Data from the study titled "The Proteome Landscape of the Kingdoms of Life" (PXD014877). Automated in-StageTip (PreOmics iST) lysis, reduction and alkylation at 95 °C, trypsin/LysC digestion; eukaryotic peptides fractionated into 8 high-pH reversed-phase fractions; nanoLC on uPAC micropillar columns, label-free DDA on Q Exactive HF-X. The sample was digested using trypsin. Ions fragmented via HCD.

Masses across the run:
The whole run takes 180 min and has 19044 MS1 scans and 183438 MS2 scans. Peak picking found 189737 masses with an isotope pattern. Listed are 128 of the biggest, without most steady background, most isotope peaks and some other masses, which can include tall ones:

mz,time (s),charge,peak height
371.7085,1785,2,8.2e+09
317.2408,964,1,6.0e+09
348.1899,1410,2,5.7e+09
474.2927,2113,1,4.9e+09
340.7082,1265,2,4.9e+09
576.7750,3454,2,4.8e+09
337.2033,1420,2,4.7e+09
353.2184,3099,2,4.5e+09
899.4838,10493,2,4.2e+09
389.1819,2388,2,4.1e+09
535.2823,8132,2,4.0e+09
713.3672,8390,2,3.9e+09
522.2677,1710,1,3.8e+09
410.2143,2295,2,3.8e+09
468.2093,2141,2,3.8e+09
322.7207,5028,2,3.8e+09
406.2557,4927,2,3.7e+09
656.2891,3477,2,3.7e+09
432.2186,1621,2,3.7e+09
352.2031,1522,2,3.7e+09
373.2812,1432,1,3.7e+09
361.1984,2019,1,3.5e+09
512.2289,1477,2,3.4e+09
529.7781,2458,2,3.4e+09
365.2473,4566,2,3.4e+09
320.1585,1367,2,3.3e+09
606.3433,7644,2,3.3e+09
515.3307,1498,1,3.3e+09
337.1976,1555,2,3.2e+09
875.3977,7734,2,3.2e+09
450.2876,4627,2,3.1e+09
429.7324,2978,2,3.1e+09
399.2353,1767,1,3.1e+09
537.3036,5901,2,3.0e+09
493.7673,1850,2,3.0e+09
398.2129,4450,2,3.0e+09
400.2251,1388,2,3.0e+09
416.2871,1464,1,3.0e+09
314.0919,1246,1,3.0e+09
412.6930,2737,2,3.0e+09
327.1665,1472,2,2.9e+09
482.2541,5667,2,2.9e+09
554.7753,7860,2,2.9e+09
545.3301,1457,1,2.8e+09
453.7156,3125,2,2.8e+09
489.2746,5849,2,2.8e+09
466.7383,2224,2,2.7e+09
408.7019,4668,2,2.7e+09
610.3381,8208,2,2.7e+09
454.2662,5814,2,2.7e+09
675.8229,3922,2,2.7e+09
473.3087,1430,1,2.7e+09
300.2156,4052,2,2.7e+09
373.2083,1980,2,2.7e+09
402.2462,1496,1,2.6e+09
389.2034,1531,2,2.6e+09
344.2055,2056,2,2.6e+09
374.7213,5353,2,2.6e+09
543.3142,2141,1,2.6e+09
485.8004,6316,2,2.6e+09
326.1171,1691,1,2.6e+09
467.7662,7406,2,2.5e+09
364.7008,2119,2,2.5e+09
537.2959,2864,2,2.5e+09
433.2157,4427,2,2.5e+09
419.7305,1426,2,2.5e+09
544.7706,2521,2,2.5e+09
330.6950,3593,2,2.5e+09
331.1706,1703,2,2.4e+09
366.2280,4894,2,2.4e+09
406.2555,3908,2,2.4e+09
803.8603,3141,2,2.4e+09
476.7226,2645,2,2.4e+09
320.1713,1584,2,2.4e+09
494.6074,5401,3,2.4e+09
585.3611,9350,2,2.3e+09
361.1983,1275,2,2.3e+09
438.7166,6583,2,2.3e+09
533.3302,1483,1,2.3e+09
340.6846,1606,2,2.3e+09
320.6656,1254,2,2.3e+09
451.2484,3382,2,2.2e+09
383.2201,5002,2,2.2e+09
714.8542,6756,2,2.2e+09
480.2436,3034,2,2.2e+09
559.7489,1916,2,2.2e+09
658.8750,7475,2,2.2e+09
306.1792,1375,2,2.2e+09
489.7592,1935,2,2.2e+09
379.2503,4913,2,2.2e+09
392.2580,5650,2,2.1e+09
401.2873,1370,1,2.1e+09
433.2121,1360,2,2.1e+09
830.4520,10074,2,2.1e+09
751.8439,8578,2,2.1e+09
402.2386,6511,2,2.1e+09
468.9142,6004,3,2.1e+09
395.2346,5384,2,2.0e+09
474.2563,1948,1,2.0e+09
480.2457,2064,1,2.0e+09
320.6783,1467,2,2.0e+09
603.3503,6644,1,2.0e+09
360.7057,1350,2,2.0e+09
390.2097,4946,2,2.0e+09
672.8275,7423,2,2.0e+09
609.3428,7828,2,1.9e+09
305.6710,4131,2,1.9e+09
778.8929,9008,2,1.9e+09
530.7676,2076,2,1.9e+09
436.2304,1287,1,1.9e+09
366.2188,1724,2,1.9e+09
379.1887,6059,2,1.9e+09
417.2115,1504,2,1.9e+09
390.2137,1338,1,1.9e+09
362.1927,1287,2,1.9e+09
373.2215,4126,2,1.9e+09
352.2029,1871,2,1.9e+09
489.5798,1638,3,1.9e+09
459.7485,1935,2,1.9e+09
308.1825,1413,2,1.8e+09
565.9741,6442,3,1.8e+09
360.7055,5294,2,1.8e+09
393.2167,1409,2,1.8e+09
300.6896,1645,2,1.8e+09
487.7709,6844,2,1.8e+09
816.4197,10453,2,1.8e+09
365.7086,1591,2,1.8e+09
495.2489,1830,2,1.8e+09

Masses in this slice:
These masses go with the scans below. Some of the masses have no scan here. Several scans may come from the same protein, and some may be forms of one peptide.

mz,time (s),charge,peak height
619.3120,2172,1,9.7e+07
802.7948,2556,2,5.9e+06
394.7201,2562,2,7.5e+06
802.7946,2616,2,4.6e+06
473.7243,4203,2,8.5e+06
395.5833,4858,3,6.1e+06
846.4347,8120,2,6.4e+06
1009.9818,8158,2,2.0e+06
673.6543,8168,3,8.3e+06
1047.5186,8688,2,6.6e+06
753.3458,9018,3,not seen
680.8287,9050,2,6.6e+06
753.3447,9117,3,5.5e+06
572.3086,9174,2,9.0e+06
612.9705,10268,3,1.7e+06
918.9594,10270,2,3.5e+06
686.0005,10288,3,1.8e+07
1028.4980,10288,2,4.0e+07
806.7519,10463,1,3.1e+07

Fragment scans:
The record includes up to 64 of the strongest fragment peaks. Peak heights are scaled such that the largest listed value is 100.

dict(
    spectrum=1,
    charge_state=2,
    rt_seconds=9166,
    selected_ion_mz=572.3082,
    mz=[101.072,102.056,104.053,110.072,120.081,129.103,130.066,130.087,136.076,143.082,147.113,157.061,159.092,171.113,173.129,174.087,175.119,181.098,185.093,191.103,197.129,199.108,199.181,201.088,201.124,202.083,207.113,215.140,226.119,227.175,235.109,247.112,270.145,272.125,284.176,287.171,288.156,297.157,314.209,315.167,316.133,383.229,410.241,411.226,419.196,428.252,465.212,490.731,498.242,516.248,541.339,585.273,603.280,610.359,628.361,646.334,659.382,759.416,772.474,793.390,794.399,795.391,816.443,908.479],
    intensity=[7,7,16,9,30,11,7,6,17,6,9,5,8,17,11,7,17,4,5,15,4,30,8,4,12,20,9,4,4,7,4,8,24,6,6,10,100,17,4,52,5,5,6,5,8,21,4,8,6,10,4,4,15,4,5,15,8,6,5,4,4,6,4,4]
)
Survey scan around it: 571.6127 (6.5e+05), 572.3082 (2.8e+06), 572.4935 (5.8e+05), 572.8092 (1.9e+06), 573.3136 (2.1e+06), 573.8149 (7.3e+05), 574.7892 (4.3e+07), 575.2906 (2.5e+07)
Ranking:
1. NSLLLSPMPTA: secure
Peaks accounted for: 104.053 imm M, 171.113 int PT-CO, 173.129 int SL-CO, 174.087 a2, 181.098 int PT-H2O, 185.093 int SP, 191.103 y2, 199.108 int PT, 199.181 int LL-CO, 201.124 int SL, 202.083 b2, 227.175 int LL, 270.145 y3-H2O, 287.171 a3, 288.156 y3, 297.157 b3-H2O, 314.209 int SLL, 315.167 b3, 316.133 int SPM, 410.241 b4-H2O, 411.226 b4-NH3, 419.196 y4, 428.252 b4, 498.242 y5-H2O, 516.248 y5, 541.339 b5, 585.273 y6-H2O, 603.280 y6, 610.359 b6-H2O, 628.361 b6

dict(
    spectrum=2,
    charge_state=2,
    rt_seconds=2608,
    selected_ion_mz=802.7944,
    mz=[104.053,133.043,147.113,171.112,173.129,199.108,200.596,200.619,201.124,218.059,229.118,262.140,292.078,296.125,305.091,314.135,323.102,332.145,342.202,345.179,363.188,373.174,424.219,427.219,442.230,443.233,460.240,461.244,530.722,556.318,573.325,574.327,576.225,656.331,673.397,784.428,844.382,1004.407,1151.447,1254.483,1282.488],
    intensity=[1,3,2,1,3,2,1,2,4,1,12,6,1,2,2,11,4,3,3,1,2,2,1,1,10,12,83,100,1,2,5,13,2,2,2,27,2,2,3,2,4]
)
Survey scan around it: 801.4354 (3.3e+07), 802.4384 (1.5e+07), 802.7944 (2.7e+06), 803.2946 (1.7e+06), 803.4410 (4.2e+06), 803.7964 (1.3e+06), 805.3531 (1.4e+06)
Ranking:
1. SLENRDEC(+57.02)M(+15.99)MC(+57.02)GS: probable
Peaks accounted for: 104.053 imm M, 133.043 imm C(cam), 173.129 a2, 201.124 b2, 305.091 y3-H2O, 323.102 y3, 576.225 b9(2+), 844.382 b7, 1004.407 b8, 1151.447 b9, 1282.488 b10

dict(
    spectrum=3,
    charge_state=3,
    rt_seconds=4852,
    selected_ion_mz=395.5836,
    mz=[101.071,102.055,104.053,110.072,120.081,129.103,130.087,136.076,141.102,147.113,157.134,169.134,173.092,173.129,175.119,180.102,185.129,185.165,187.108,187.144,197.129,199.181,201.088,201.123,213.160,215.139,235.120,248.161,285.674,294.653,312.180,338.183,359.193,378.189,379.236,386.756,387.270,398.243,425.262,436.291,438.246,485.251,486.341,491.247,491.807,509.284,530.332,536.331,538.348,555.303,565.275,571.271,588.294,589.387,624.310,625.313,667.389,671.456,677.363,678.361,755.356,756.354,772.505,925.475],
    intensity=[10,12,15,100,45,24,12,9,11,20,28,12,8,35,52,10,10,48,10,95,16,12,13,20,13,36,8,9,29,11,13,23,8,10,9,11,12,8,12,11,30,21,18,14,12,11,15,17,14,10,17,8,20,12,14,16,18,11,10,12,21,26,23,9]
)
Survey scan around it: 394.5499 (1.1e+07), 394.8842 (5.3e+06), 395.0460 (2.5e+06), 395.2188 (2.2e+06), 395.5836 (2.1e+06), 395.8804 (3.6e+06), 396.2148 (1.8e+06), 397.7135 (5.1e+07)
Ranking:
1. LAEVTK(+57.02)VIVR: probable
Peaks accounted for: 102.055 imm E, 157.134 a2, 175.119 y1, 185.129 b2, 386.756 y6(2+), 387.270 y3, 436.291 y7(2+), 486.341 y4, 491.807 y8-H2O(2+), 536.331 y9(2+), 671.456 y5, 772.505 y6

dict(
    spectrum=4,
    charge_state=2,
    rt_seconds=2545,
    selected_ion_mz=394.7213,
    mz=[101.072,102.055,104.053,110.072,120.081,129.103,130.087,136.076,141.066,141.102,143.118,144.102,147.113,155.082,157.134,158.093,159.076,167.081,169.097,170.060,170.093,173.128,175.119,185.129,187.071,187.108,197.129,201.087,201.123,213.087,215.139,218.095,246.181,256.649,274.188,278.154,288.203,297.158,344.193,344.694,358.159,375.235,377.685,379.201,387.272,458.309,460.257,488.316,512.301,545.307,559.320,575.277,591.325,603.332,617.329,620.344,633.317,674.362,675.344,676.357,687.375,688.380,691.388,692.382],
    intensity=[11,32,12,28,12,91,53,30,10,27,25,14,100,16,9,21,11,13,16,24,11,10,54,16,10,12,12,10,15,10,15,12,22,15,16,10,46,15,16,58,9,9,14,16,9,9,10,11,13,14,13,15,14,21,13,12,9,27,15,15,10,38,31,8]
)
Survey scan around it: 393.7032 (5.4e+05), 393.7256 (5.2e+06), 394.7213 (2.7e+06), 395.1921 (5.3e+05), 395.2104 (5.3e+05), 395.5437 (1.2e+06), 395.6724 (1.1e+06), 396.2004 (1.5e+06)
Ranking:
1. PAQITMK: secure
Peaks accounted for: 101.072 imm Q, 104.053 imm M, 129.103 y1-H2O, 130.087 y1-NH3, 141.102 a2, 147.113 y1, 169.097 b2, 278.154 y2, 297.158 b3, 379.201 y3, 620.344 y5, 674.362 y6-NH3, 691.388 y6

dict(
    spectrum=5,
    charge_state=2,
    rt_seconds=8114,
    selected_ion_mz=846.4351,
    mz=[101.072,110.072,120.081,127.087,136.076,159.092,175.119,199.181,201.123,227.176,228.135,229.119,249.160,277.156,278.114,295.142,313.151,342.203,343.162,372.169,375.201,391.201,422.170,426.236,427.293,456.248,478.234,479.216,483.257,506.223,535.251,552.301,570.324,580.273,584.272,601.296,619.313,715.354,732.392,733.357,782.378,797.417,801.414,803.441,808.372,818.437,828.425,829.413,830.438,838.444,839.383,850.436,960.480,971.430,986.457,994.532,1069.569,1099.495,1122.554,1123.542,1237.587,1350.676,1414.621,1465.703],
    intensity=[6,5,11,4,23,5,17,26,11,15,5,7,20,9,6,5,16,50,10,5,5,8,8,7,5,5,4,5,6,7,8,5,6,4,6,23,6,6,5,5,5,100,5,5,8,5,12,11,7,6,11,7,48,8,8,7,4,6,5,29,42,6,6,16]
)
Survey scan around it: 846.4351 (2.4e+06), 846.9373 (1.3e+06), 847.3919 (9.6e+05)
Ranking:
1. IIDINYYPVPEAER: secure
Peaks accounted for: 136.076 imm Y, 175.119 y1, 199.181 a2, 201.123 int ID-CO, 227.176 b2, 228.135 int IN, 229.119 int ID, 278.114 int NY, 342.203 b3, 343.162 int DIN, 375.201 y3, 391.201 int INY, 456.248 int IDIN, 506.223 int DINY, 552.301 b5-NH3, 584.272 y5-NH3, 601.296 y5, 732.392 b6, 733.357 y12(2+), 797.417 y7, 960.480 y8, 1123.542 y9, 1237.587 y10, 1350.676 y11, 1465.703 y12

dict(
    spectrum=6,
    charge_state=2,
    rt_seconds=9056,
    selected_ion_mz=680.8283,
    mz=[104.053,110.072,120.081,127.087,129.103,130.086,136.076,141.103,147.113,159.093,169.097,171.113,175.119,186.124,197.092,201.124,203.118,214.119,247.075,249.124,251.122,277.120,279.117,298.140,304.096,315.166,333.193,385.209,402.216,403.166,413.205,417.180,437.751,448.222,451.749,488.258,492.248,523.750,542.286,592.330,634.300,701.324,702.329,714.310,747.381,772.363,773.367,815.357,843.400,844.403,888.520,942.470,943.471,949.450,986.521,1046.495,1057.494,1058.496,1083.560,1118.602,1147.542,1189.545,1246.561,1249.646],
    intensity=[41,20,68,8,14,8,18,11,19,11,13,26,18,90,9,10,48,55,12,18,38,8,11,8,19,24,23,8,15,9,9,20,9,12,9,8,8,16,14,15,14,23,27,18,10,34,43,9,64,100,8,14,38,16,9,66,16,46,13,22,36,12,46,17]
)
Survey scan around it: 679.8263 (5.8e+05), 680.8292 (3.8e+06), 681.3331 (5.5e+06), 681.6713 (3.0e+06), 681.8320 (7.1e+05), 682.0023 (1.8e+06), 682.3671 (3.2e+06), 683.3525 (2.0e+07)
Ranking:
1. NVTPSDLWDWK: secure
Peaks accounted for: 129.103 y1-H2O, 130.086 y1-NH3, 147.113 y1, 159.093 imm W, 186.124 a2, 197.092 b2-NH3, 214.119 b2, 298.140 b3-NH3, 315.166 b3, 333.193 y2, 385.209 int VTPS, 413.205 int PSDL, 448.222 y3, 523.750 y8(2+), 634.300 y4, 714.310 int PSDLWD, 747.381 y5, 844.403 y6-H2O, 949.450 y7, 1046.495 y8, 1147.542 y9

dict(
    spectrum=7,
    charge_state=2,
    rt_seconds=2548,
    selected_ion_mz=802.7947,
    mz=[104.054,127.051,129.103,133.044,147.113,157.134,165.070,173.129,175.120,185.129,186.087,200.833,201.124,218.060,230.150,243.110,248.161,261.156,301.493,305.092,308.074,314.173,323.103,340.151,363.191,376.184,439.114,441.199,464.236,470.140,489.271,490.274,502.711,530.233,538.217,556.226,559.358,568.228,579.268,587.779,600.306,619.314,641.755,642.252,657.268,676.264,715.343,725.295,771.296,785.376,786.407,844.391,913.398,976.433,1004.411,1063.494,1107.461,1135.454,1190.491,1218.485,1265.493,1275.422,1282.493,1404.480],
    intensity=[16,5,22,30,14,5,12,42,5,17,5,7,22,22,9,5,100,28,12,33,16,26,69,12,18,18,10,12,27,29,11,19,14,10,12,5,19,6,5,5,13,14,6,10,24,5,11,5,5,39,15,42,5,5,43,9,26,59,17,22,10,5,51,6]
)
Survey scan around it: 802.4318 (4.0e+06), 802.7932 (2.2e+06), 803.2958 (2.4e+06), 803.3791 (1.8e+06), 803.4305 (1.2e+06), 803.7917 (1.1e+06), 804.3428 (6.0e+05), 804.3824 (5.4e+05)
The same precursor as scan 2. A modification may sit on another residue here, which would move the fragments between the two sites. Shared peaks include scan 2's b2, b7, b8, b10 and y3.
Ranking:
1. SLENRDEC(+57.02)MM(+15.99)C(+57.02)GS: secure
Peaks accounted for: 104.054 imm M, 133.044 imm C(cam), 173.129 a2, 201.124 b2, 305.092 y3-H2O, 323.103 y3, 439.114 int C(+57.02)MM(+15.99), 470.140 y4, 502.711 b8(2+), 568.228 b9(2+), 600.306 b5, 641.755 b10(2+), 715.343 b6, 844.391 b7, 1004.411 b8, 1107.461 a9, 1135.454 b9, 1218.485 b10-CH4SO, 1275.422 y10, 1282.493 b10, 1404.480 y11

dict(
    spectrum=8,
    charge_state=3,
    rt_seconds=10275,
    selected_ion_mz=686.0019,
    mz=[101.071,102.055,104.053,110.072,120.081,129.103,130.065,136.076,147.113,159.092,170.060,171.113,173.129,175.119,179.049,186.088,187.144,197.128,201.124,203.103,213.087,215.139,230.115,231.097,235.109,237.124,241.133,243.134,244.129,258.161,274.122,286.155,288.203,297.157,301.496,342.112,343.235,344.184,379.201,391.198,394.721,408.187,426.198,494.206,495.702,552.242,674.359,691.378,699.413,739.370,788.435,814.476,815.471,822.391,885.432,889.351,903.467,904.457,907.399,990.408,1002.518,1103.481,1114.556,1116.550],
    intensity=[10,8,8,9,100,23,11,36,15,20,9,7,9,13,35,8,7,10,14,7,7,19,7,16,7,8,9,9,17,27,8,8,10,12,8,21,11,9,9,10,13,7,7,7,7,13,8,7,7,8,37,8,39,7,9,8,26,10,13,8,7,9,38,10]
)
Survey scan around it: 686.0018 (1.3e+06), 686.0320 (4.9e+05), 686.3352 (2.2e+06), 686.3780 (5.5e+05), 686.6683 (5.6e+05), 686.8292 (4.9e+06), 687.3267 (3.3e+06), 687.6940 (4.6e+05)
Relative to scan 4, this peptide measures about 1267.56 Da heavier. Recurring here: scan 4's y1, y3 and y6.
Ranking:
1. LC(+57.02)YGLNADFVDPAQITMK: secure
Peaks accounted for: 101.071 imm Q, 104.053 imm M, 120.081 imm F, 129.103 y1-H2O, 136.076 imm Y, 147.113 y1, 274.122 b2, 297.157 int PAQ, 379.201 y3, 394.721 y7(2+), 494.206 b4, 674.359 y6-NH3, 691.378 y6, 788.435 y7, 903.467 y8, 907.399 b8

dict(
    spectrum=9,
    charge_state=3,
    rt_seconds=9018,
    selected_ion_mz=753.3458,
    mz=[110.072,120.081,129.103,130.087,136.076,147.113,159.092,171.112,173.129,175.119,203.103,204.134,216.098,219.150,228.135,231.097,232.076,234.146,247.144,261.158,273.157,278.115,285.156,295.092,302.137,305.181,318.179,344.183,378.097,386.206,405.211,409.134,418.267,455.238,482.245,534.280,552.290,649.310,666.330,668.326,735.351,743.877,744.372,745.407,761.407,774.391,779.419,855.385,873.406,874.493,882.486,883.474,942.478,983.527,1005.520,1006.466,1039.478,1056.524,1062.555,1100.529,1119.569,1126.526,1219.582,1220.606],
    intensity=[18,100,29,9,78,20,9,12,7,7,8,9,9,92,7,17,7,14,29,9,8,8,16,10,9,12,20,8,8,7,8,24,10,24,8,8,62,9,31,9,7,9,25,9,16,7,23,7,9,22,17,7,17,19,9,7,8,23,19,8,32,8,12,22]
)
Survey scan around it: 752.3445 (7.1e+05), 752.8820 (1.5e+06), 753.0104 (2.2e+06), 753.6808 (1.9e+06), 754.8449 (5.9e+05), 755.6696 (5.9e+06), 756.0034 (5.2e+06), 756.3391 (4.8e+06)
Ranking:
1. VFSDVM(+15.99)DDLYNYINPHNGK selected as M+1: secure
Peaks accounted for: 110.072 imm H, 120.081 imm F, 129.103 y1-H2O, 130.087 y1-NH3, 136.076 imm Y, 147.113 y1, 204.134 y2, 219.150 a2, 228.135 int IN, 247.144 b2, 278.115 int YN, 302.137 int SDV, 318.179 y3, 378.097 int M(+15.99)DD, 455.238 y4, 552.290 y5, 649.310 y6-NH3, 666.330 y6, 779.419 y7, 855.385 y14(2+), 942.478 y8, 1056.524 y9, 1219.582 y10

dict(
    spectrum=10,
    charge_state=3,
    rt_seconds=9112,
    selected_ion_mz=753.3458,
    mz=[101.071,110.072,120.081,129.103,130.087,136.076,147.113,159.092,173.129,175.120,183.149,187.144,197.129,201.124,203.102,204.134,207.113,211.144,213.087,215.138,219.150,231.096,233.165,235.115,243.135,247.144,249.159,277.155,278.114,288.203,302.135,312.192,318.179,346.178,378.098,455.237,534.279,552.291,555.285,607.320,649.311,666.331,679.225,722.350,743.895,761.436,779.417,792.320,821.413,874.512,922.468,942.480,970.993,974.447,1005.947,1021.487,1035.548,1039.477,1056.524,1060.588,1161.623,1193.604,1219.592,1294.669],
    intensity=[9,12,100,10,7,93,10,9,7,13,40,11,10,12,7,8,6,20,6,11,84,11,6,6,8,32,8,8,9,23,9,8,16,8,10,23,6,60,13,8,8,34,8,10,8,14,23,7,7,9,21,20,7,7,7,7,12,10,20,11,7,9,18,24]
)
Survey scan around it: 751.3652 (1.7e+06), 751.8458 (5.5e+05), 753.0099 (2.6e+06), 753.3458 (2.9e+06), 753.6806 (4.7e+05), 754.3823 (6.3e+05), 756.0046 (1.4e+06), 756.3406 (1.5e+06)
Ranking:
1. VFSDVM(+15.99)DDLYNYINPHNGK selected as M+1: secure
Peaks accounted for: 110.072 imm H, 120.081 imm F, 129.103 y1-H2O, 130.087 y1-NH3, 136.076 imm Y, 147.113 y1, 204.134 y2, 219.150 a2, 247.144 b2, 249.159 int LY-CO, 277.155 int LY, 278.114 int YN, 302.135 int SDV, 318.179 y3, 378.098 int M(+15.99)DD, 455.237 y4, 552.291 y5, 649.311 y6-NH3, 666.331 y6, 779.417 y7, 792.320 b7-H2O, 942.480 y8, 974.447 b9-CH4SO, 1005.947 y17(2+), 1056.524 y9, 1219.592 y10

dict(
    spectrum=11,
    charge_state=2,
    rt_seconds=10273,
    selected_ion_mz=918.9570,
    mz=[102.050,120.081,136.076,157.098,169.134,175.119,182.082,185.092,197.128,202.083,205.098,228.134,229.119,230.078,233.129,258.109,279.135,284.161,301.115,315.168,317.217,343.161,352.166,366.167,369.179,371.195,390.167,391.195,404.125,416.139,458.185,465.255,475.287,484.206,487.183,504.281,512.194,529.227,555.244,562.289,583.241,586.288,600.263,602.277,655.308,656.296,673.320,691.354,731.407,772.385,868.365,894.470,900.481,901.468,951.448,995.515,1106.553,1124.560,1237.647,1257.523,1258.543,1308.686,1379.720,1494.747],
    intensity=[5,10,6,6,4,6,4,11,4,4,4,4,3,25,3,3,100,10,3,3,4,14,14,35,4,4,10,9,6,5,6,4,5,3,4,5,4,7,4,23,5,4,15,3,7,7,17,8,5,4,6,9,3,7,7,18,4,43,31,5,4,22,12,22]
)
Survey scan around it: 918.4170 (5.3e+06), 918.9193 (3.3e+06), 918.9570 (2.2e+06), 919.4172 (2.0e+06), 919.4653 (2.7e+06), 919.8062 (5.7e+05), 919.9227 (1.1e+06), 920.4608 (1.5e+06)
Ranking:
1. NDIDAAIETYNLLSER: probable
Peaks accounted for: 136.076 imm Y, 175.119 y1, 202.083 a2, 228.134 int NL, 229.119 int DI, 230.078 b2, 258.109 int DAA, 315.168 a3, 343.161 b3, 371.195 int IDAA, 391.195 y3, 458.185 b4, 504.281 y4, 512.194 b5-NH3, 529.227 b5, 583.241 b6-NH3, 600.263 b6, 731.407 y6, 894.470 y7, 995.515 y8, 1106.553 y9-H2O, 1124.560 y9, 1237.647 y10, 1308.686 y11, 1379.720 y12, 1494.747 y13

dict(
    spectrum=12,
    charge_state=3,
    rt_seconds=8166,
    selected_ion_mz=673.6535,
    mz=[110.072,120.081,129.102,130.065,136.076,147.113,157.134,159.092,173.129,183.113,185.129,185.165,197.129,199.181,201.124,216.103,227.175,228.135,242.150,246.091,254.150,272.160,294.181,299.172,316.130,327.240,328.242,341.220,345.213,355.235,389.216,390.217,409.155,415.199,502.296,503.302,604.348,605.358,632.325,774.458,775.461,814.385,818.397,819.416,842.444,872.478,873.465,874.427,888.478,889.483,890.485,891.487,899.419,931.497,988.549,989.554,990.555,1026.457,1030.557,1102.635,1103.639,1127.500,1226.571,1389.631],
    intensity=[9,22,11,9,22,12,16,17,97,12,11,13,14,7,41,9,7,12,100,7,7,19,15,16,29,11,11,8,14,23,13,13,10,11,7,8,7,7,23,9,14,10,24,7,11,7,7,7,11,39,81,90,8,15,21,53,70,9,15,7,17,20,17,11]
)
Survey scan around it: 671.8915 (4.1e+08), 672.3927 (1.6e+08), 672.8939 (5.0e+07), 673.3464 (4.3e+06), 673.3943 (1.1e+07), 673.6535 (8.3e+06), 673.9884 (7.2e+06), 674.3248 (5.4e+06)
Ranking:
1. SIALNMYVTSEHTYDFK: favoured
2. SLALNMYVTSEHTYDFK: outside chance
Leucine and isoleucine cannot be told apart here.
Peaks accounted for (best match): 110.072 imm H, 120.081 imm F, 129.102 y1-H2O, 136.076 imm Y, 147.113 y1, 173.129 a2, 183.113 b2-H2O, 201.124 b2, 254.150 b3-H2O, 272.160 b3, 294.181 y2, 299.172 int ALN, 409.155 int NMY, 1026.457 y8, 1127.500 y9, 1226.571 y10, 1389.631 y11

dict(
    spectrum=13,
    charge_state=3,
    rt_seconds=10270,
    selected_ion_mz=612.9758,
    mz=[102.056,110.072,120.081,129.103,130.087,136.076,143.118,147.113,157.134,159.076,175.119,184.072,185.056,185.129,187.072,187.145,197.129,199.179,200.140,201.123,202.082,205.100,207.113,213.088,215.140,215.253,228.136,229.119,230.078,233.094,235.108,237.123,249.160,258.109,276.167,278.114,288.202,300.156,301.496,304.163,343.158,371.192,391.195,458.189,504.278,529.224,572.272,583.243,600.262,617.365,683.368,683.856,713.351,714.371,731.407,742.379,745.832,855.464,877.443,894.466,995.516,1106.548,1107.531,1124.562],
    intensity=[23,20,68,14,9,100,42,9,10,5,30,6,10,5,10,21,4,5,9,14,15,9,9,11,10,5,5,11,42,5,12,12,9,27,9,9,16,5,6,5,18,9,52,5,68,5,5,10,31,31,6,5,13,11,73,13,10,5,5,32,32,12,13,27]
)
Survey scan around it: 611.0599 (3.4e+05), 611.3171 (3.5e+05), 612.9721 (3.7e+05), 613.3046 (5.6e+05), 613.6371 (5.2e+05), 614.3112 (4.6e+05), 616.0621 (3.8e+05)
Same neutral mass as scan 11, in a different charge state and at about the same time. Recurring here: that scan's b6, y1, y3, y4, y6, y7, y8 and y9.
Ranking:
1. NDIDAAIETYNLLSER: probable
Peaks accounted for: 102.056 imm E, 136.076 imm Y, 157.134 int AI-CO, 159.076 int DA-CO, 175.119 y1, 185.129 int AI, 187.072 int DA, 200.140 int NL-CO, 201.123 int LS, 202.082 a2, 228.136 int NL, 229.119 int DI, 230.078 b2, 258.109 int DAA, 278.114 int YN, 300.156 int IDA, 304.163 y2, 343.158 b3, 371.192 int IDAA, 391.195 y3, 458.189 b4, 504.278 y4, 529.224 b5, 572.272 a6, 583.243 b6-NH3, 600.262 b6, 617.365 y5, 713.351 b7, 714.371 y6-NH3, 731.407 y6, 877.443 y7-NH3, 894.466 y7, 995.516 y8, 1106.548 y9-H2O, 1107.531 y9-NH3, 1124.562 y9

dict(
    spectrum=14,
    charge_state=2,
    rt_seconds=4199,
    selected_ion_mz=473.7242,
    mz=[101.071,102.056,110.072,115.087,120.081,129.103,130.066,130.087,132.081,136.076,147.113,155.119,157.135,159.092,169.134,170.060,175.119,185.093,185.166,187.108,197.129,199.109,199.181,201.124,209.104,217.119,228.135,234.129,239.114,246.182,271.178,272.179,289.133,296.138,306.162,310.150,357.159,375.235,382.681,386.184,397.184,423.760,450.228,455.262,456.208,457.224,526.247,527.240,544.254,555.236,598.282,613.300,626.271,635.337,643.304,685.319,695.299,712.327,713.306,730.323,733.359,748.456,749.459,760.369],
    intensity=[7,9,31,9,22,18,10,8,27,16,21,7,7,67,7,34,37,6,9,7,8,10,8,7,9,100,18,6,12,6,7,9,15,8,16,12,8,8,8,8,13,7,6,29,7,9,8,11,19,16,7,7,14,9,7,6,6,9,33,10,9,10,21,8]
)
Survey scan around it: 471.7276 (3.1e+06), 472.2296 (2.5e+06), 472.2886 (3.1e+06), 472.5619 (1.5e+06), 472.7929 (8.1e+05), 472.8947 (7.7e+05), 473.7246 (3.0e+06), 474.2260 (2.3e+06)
Ranking:
1. WFTHASPT: secure
Peaks accounted for: 102.056 y1-H2O, 110.072 imm H, 120.081 imm F, 159.092 imm W, 199.109 y2-H2O, 217.119 y2, 296.138 int HAS, 306.162 a2, 386.184 int FTH, 397.184 int THAS, 457.224 int FTHA, 613.300 y6, 643.304 b5, 712.327 b6-H2O, 760.369 y7

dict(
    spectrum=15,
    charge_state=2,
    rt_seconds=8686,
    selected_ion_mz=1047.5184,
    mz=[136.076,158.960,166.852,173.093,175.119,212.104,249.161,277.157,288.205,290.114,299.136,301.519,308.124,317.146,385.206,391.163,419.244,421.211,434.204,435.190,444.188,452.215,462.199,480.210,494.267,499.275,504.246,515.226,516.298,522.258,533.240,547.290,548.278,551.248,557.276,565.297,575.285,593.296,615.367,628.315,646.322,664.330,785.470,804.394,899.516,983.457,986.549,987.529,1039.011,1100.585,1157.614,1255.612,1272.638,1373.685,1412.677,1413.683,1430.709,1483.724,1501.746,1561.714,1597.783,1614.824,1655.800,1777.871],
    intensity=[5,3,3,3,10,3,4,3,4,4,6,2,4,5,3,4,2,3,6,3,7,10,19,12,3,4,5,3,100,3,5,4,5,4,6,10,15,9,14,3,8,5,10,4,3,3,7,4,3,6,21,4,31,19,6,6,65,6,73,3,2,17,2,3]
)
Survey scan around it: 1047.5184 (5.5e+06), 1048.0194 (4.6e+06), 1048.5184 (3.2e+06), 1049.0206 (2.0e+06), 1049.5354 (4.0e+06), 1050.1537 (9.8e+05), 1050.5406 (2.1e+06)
Ranking:
1. ATGSYIAGTN(+0.98)GNSNGLVPMLR: secure
Peaks accounted for: 136.076 imm Y, 173.093 b2, 175.119 y1, 212.104 b3-H2O, 249.161 int YI-CO, 277.157 int YI, 288.205 y2, 290.114 int GSY-H2O, 299.136 b4-H2O, 308.124 int GSY, 317.146 b4, 419.244 y3, 421.211 int GSYI, 452.215 a5, 462.199 b5-H2O, 480.210 b5, 499.275 y4-NH3, 516.298 y4, 565.297 a6, 575.285 b6-H2O, 593.296 b6, 615.367 y5, 628.315 y12-NH3(2+), 646.322 b7-H2O, 664.330 b7, 785.470 y7, 804.394 b9-H2O, 899.516 y8, 986.549 y9, 1039.011 precursor-NH3(2+), 1100.585 y10, 1157.614 y11, 1255.612 y12-NH3, 1272.638 y12, 1373.685 y13, 1413.683 y14-NH3, 1430.709 y14, 1483.724 y15-H2O, 1501.746 y15, 1561.714 b17-NH3, 1614.824 y16

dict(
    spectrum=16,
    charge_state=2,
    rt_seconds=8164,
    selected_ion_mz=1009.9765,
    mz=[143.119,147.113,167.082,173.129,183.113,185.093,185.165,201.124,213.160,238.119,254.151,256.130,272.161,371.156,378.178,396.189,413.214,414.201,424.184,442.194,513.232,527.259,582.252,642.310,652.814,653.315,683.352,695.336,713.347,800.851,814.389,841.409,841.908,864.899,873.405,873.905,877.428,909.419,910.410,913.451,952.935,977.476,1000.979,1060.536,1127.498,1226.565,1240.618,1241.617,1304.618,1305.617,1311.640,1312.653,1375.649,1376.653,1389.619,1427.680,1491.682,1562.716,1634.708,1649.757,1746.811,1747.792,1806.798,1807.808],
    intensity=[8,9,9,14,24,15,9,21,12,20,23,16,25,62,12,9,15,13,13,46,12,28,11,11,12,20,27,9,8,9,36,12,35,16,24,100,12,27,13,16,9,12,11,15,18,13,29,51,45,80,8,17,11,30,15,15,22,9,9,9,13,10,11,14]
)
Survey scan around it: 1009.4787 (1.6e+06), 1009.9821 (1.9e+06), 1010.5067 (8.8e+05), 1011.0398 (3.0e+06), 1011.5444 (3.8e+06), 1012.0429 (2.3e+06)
Ranking:
1. SIALNMYVTSEHTYDFK: uncertain
2. SLALNMYVTSEHTYDFK: outside chance
Leucine and isoleucine cannot be told apart here.
Peaks accounted for (best match): 147.113 y1, 173.129 a2, 183.113 b2-H2O, 201.124 b2, 254.151 b3-H2O, 272.161 b3, 1000.979 precursor-H2O(2+), 1127.498 y9, 1226.565 y10, 1389.619 y11, 1634.708 y13, 1747.792 y14

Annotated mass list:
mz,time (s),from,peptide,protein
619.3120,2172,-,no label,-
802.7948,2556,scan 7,SLENRDEC(+57.02)MM(+15.99)C(+57.02)GS,Ribonucleoside-diphosphate reductase (Q5ZM69)
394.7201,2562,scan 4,PAQITMK,Ribonucleoside-diphosphate reductase (Q5ZM69)
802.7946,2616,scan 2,SLENRDEC(+57.02)M(+15.99)MC(+57.02)GS,Ribonucleoside-diphosphate reductase (Q5ZM69)
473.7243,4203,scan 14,WFTHASPT,Ribonucleoside-diphosphate reductase (Q5ZM69) (or a close relative)
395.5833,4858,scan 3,LAEVTK(+57.02)VIVR,Ribonucleoside-diphosphate reductase (Q5ZM69)
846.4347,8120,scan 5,IIDINYYPVPEAER,Ribonucleoside-diphosphate reductase (Q5ZM69)
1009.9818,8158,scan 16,SIALNMYVTSEHTYDFK (uncertain),"Ribonucleoside-diphosphate reductase (Q5ZM69), if the peptide is right"
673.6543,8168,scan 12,SIALNMYVTSEHTYDFK (I or L uncertain),Ribonucleoside-diphosphate reductase (Q5ZM69)
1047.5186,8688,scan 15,ATGSYIAGTN(+0.98)GNSNGLVPMLR,Ribonucleoside-diphosphate reductase (Q5ZM69)
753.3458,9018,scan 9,VFSDVM(+15.99)DDLYNYINPHNGK selected as M+1,Ribonucleoside-diphosphate reductase (Q5ZM69)
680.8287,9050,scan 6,NVTPSDLWDWK,Ribonucleoside-diphosphate reductase (Q5ZM69)
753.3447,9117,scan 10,VFSDVM(+15.99)DDLYNYINPHNGK selected as M+1,Ribonucleoside-diphosphate reductase (Q5ZM69)
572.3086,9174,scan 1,NSLLLSPMPTA,Ribonucleoside-diphosphate reductase (Q5ZM69)
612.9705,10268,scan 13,NDIDAAIETYNLLSER,Ribonucleoside-diphosphate reductase (Q5ZM69)
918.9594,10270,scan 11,NDIDAAIETYNLLSER,Ribonucleoside-diphosphate reductase (Q5ZM69)
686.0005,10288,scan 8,LC(+57.02)YGLNADFVDPAQITMK,Ribonucleoside-diphosphate reductase (Q5ZM69)
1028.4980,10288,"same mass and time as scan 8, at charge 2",LC(+57.02)YGLNADFVDPAQITMK,Ribonucleoside-diphosphate reductase (Q5ZM69)
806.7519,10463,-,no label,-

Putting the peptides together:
- Scans 1, 2, 3, 4, 5, 6, 7, 8, 9, 10, 11, 12, 13, 14 and 15: 12 peptides of Ribonucleoside-diphosphate reductase (RCJMB04_2p9, Q5ZM69). These scans cover residues 25-42, 93-111, 181-204, 257-277, 448-464, 466-475, 480-493, 572-582, 595-605 and 778-790 of its 790 residues. 1 of the peptides could also come from a close relative. Scan 16 may belong here too.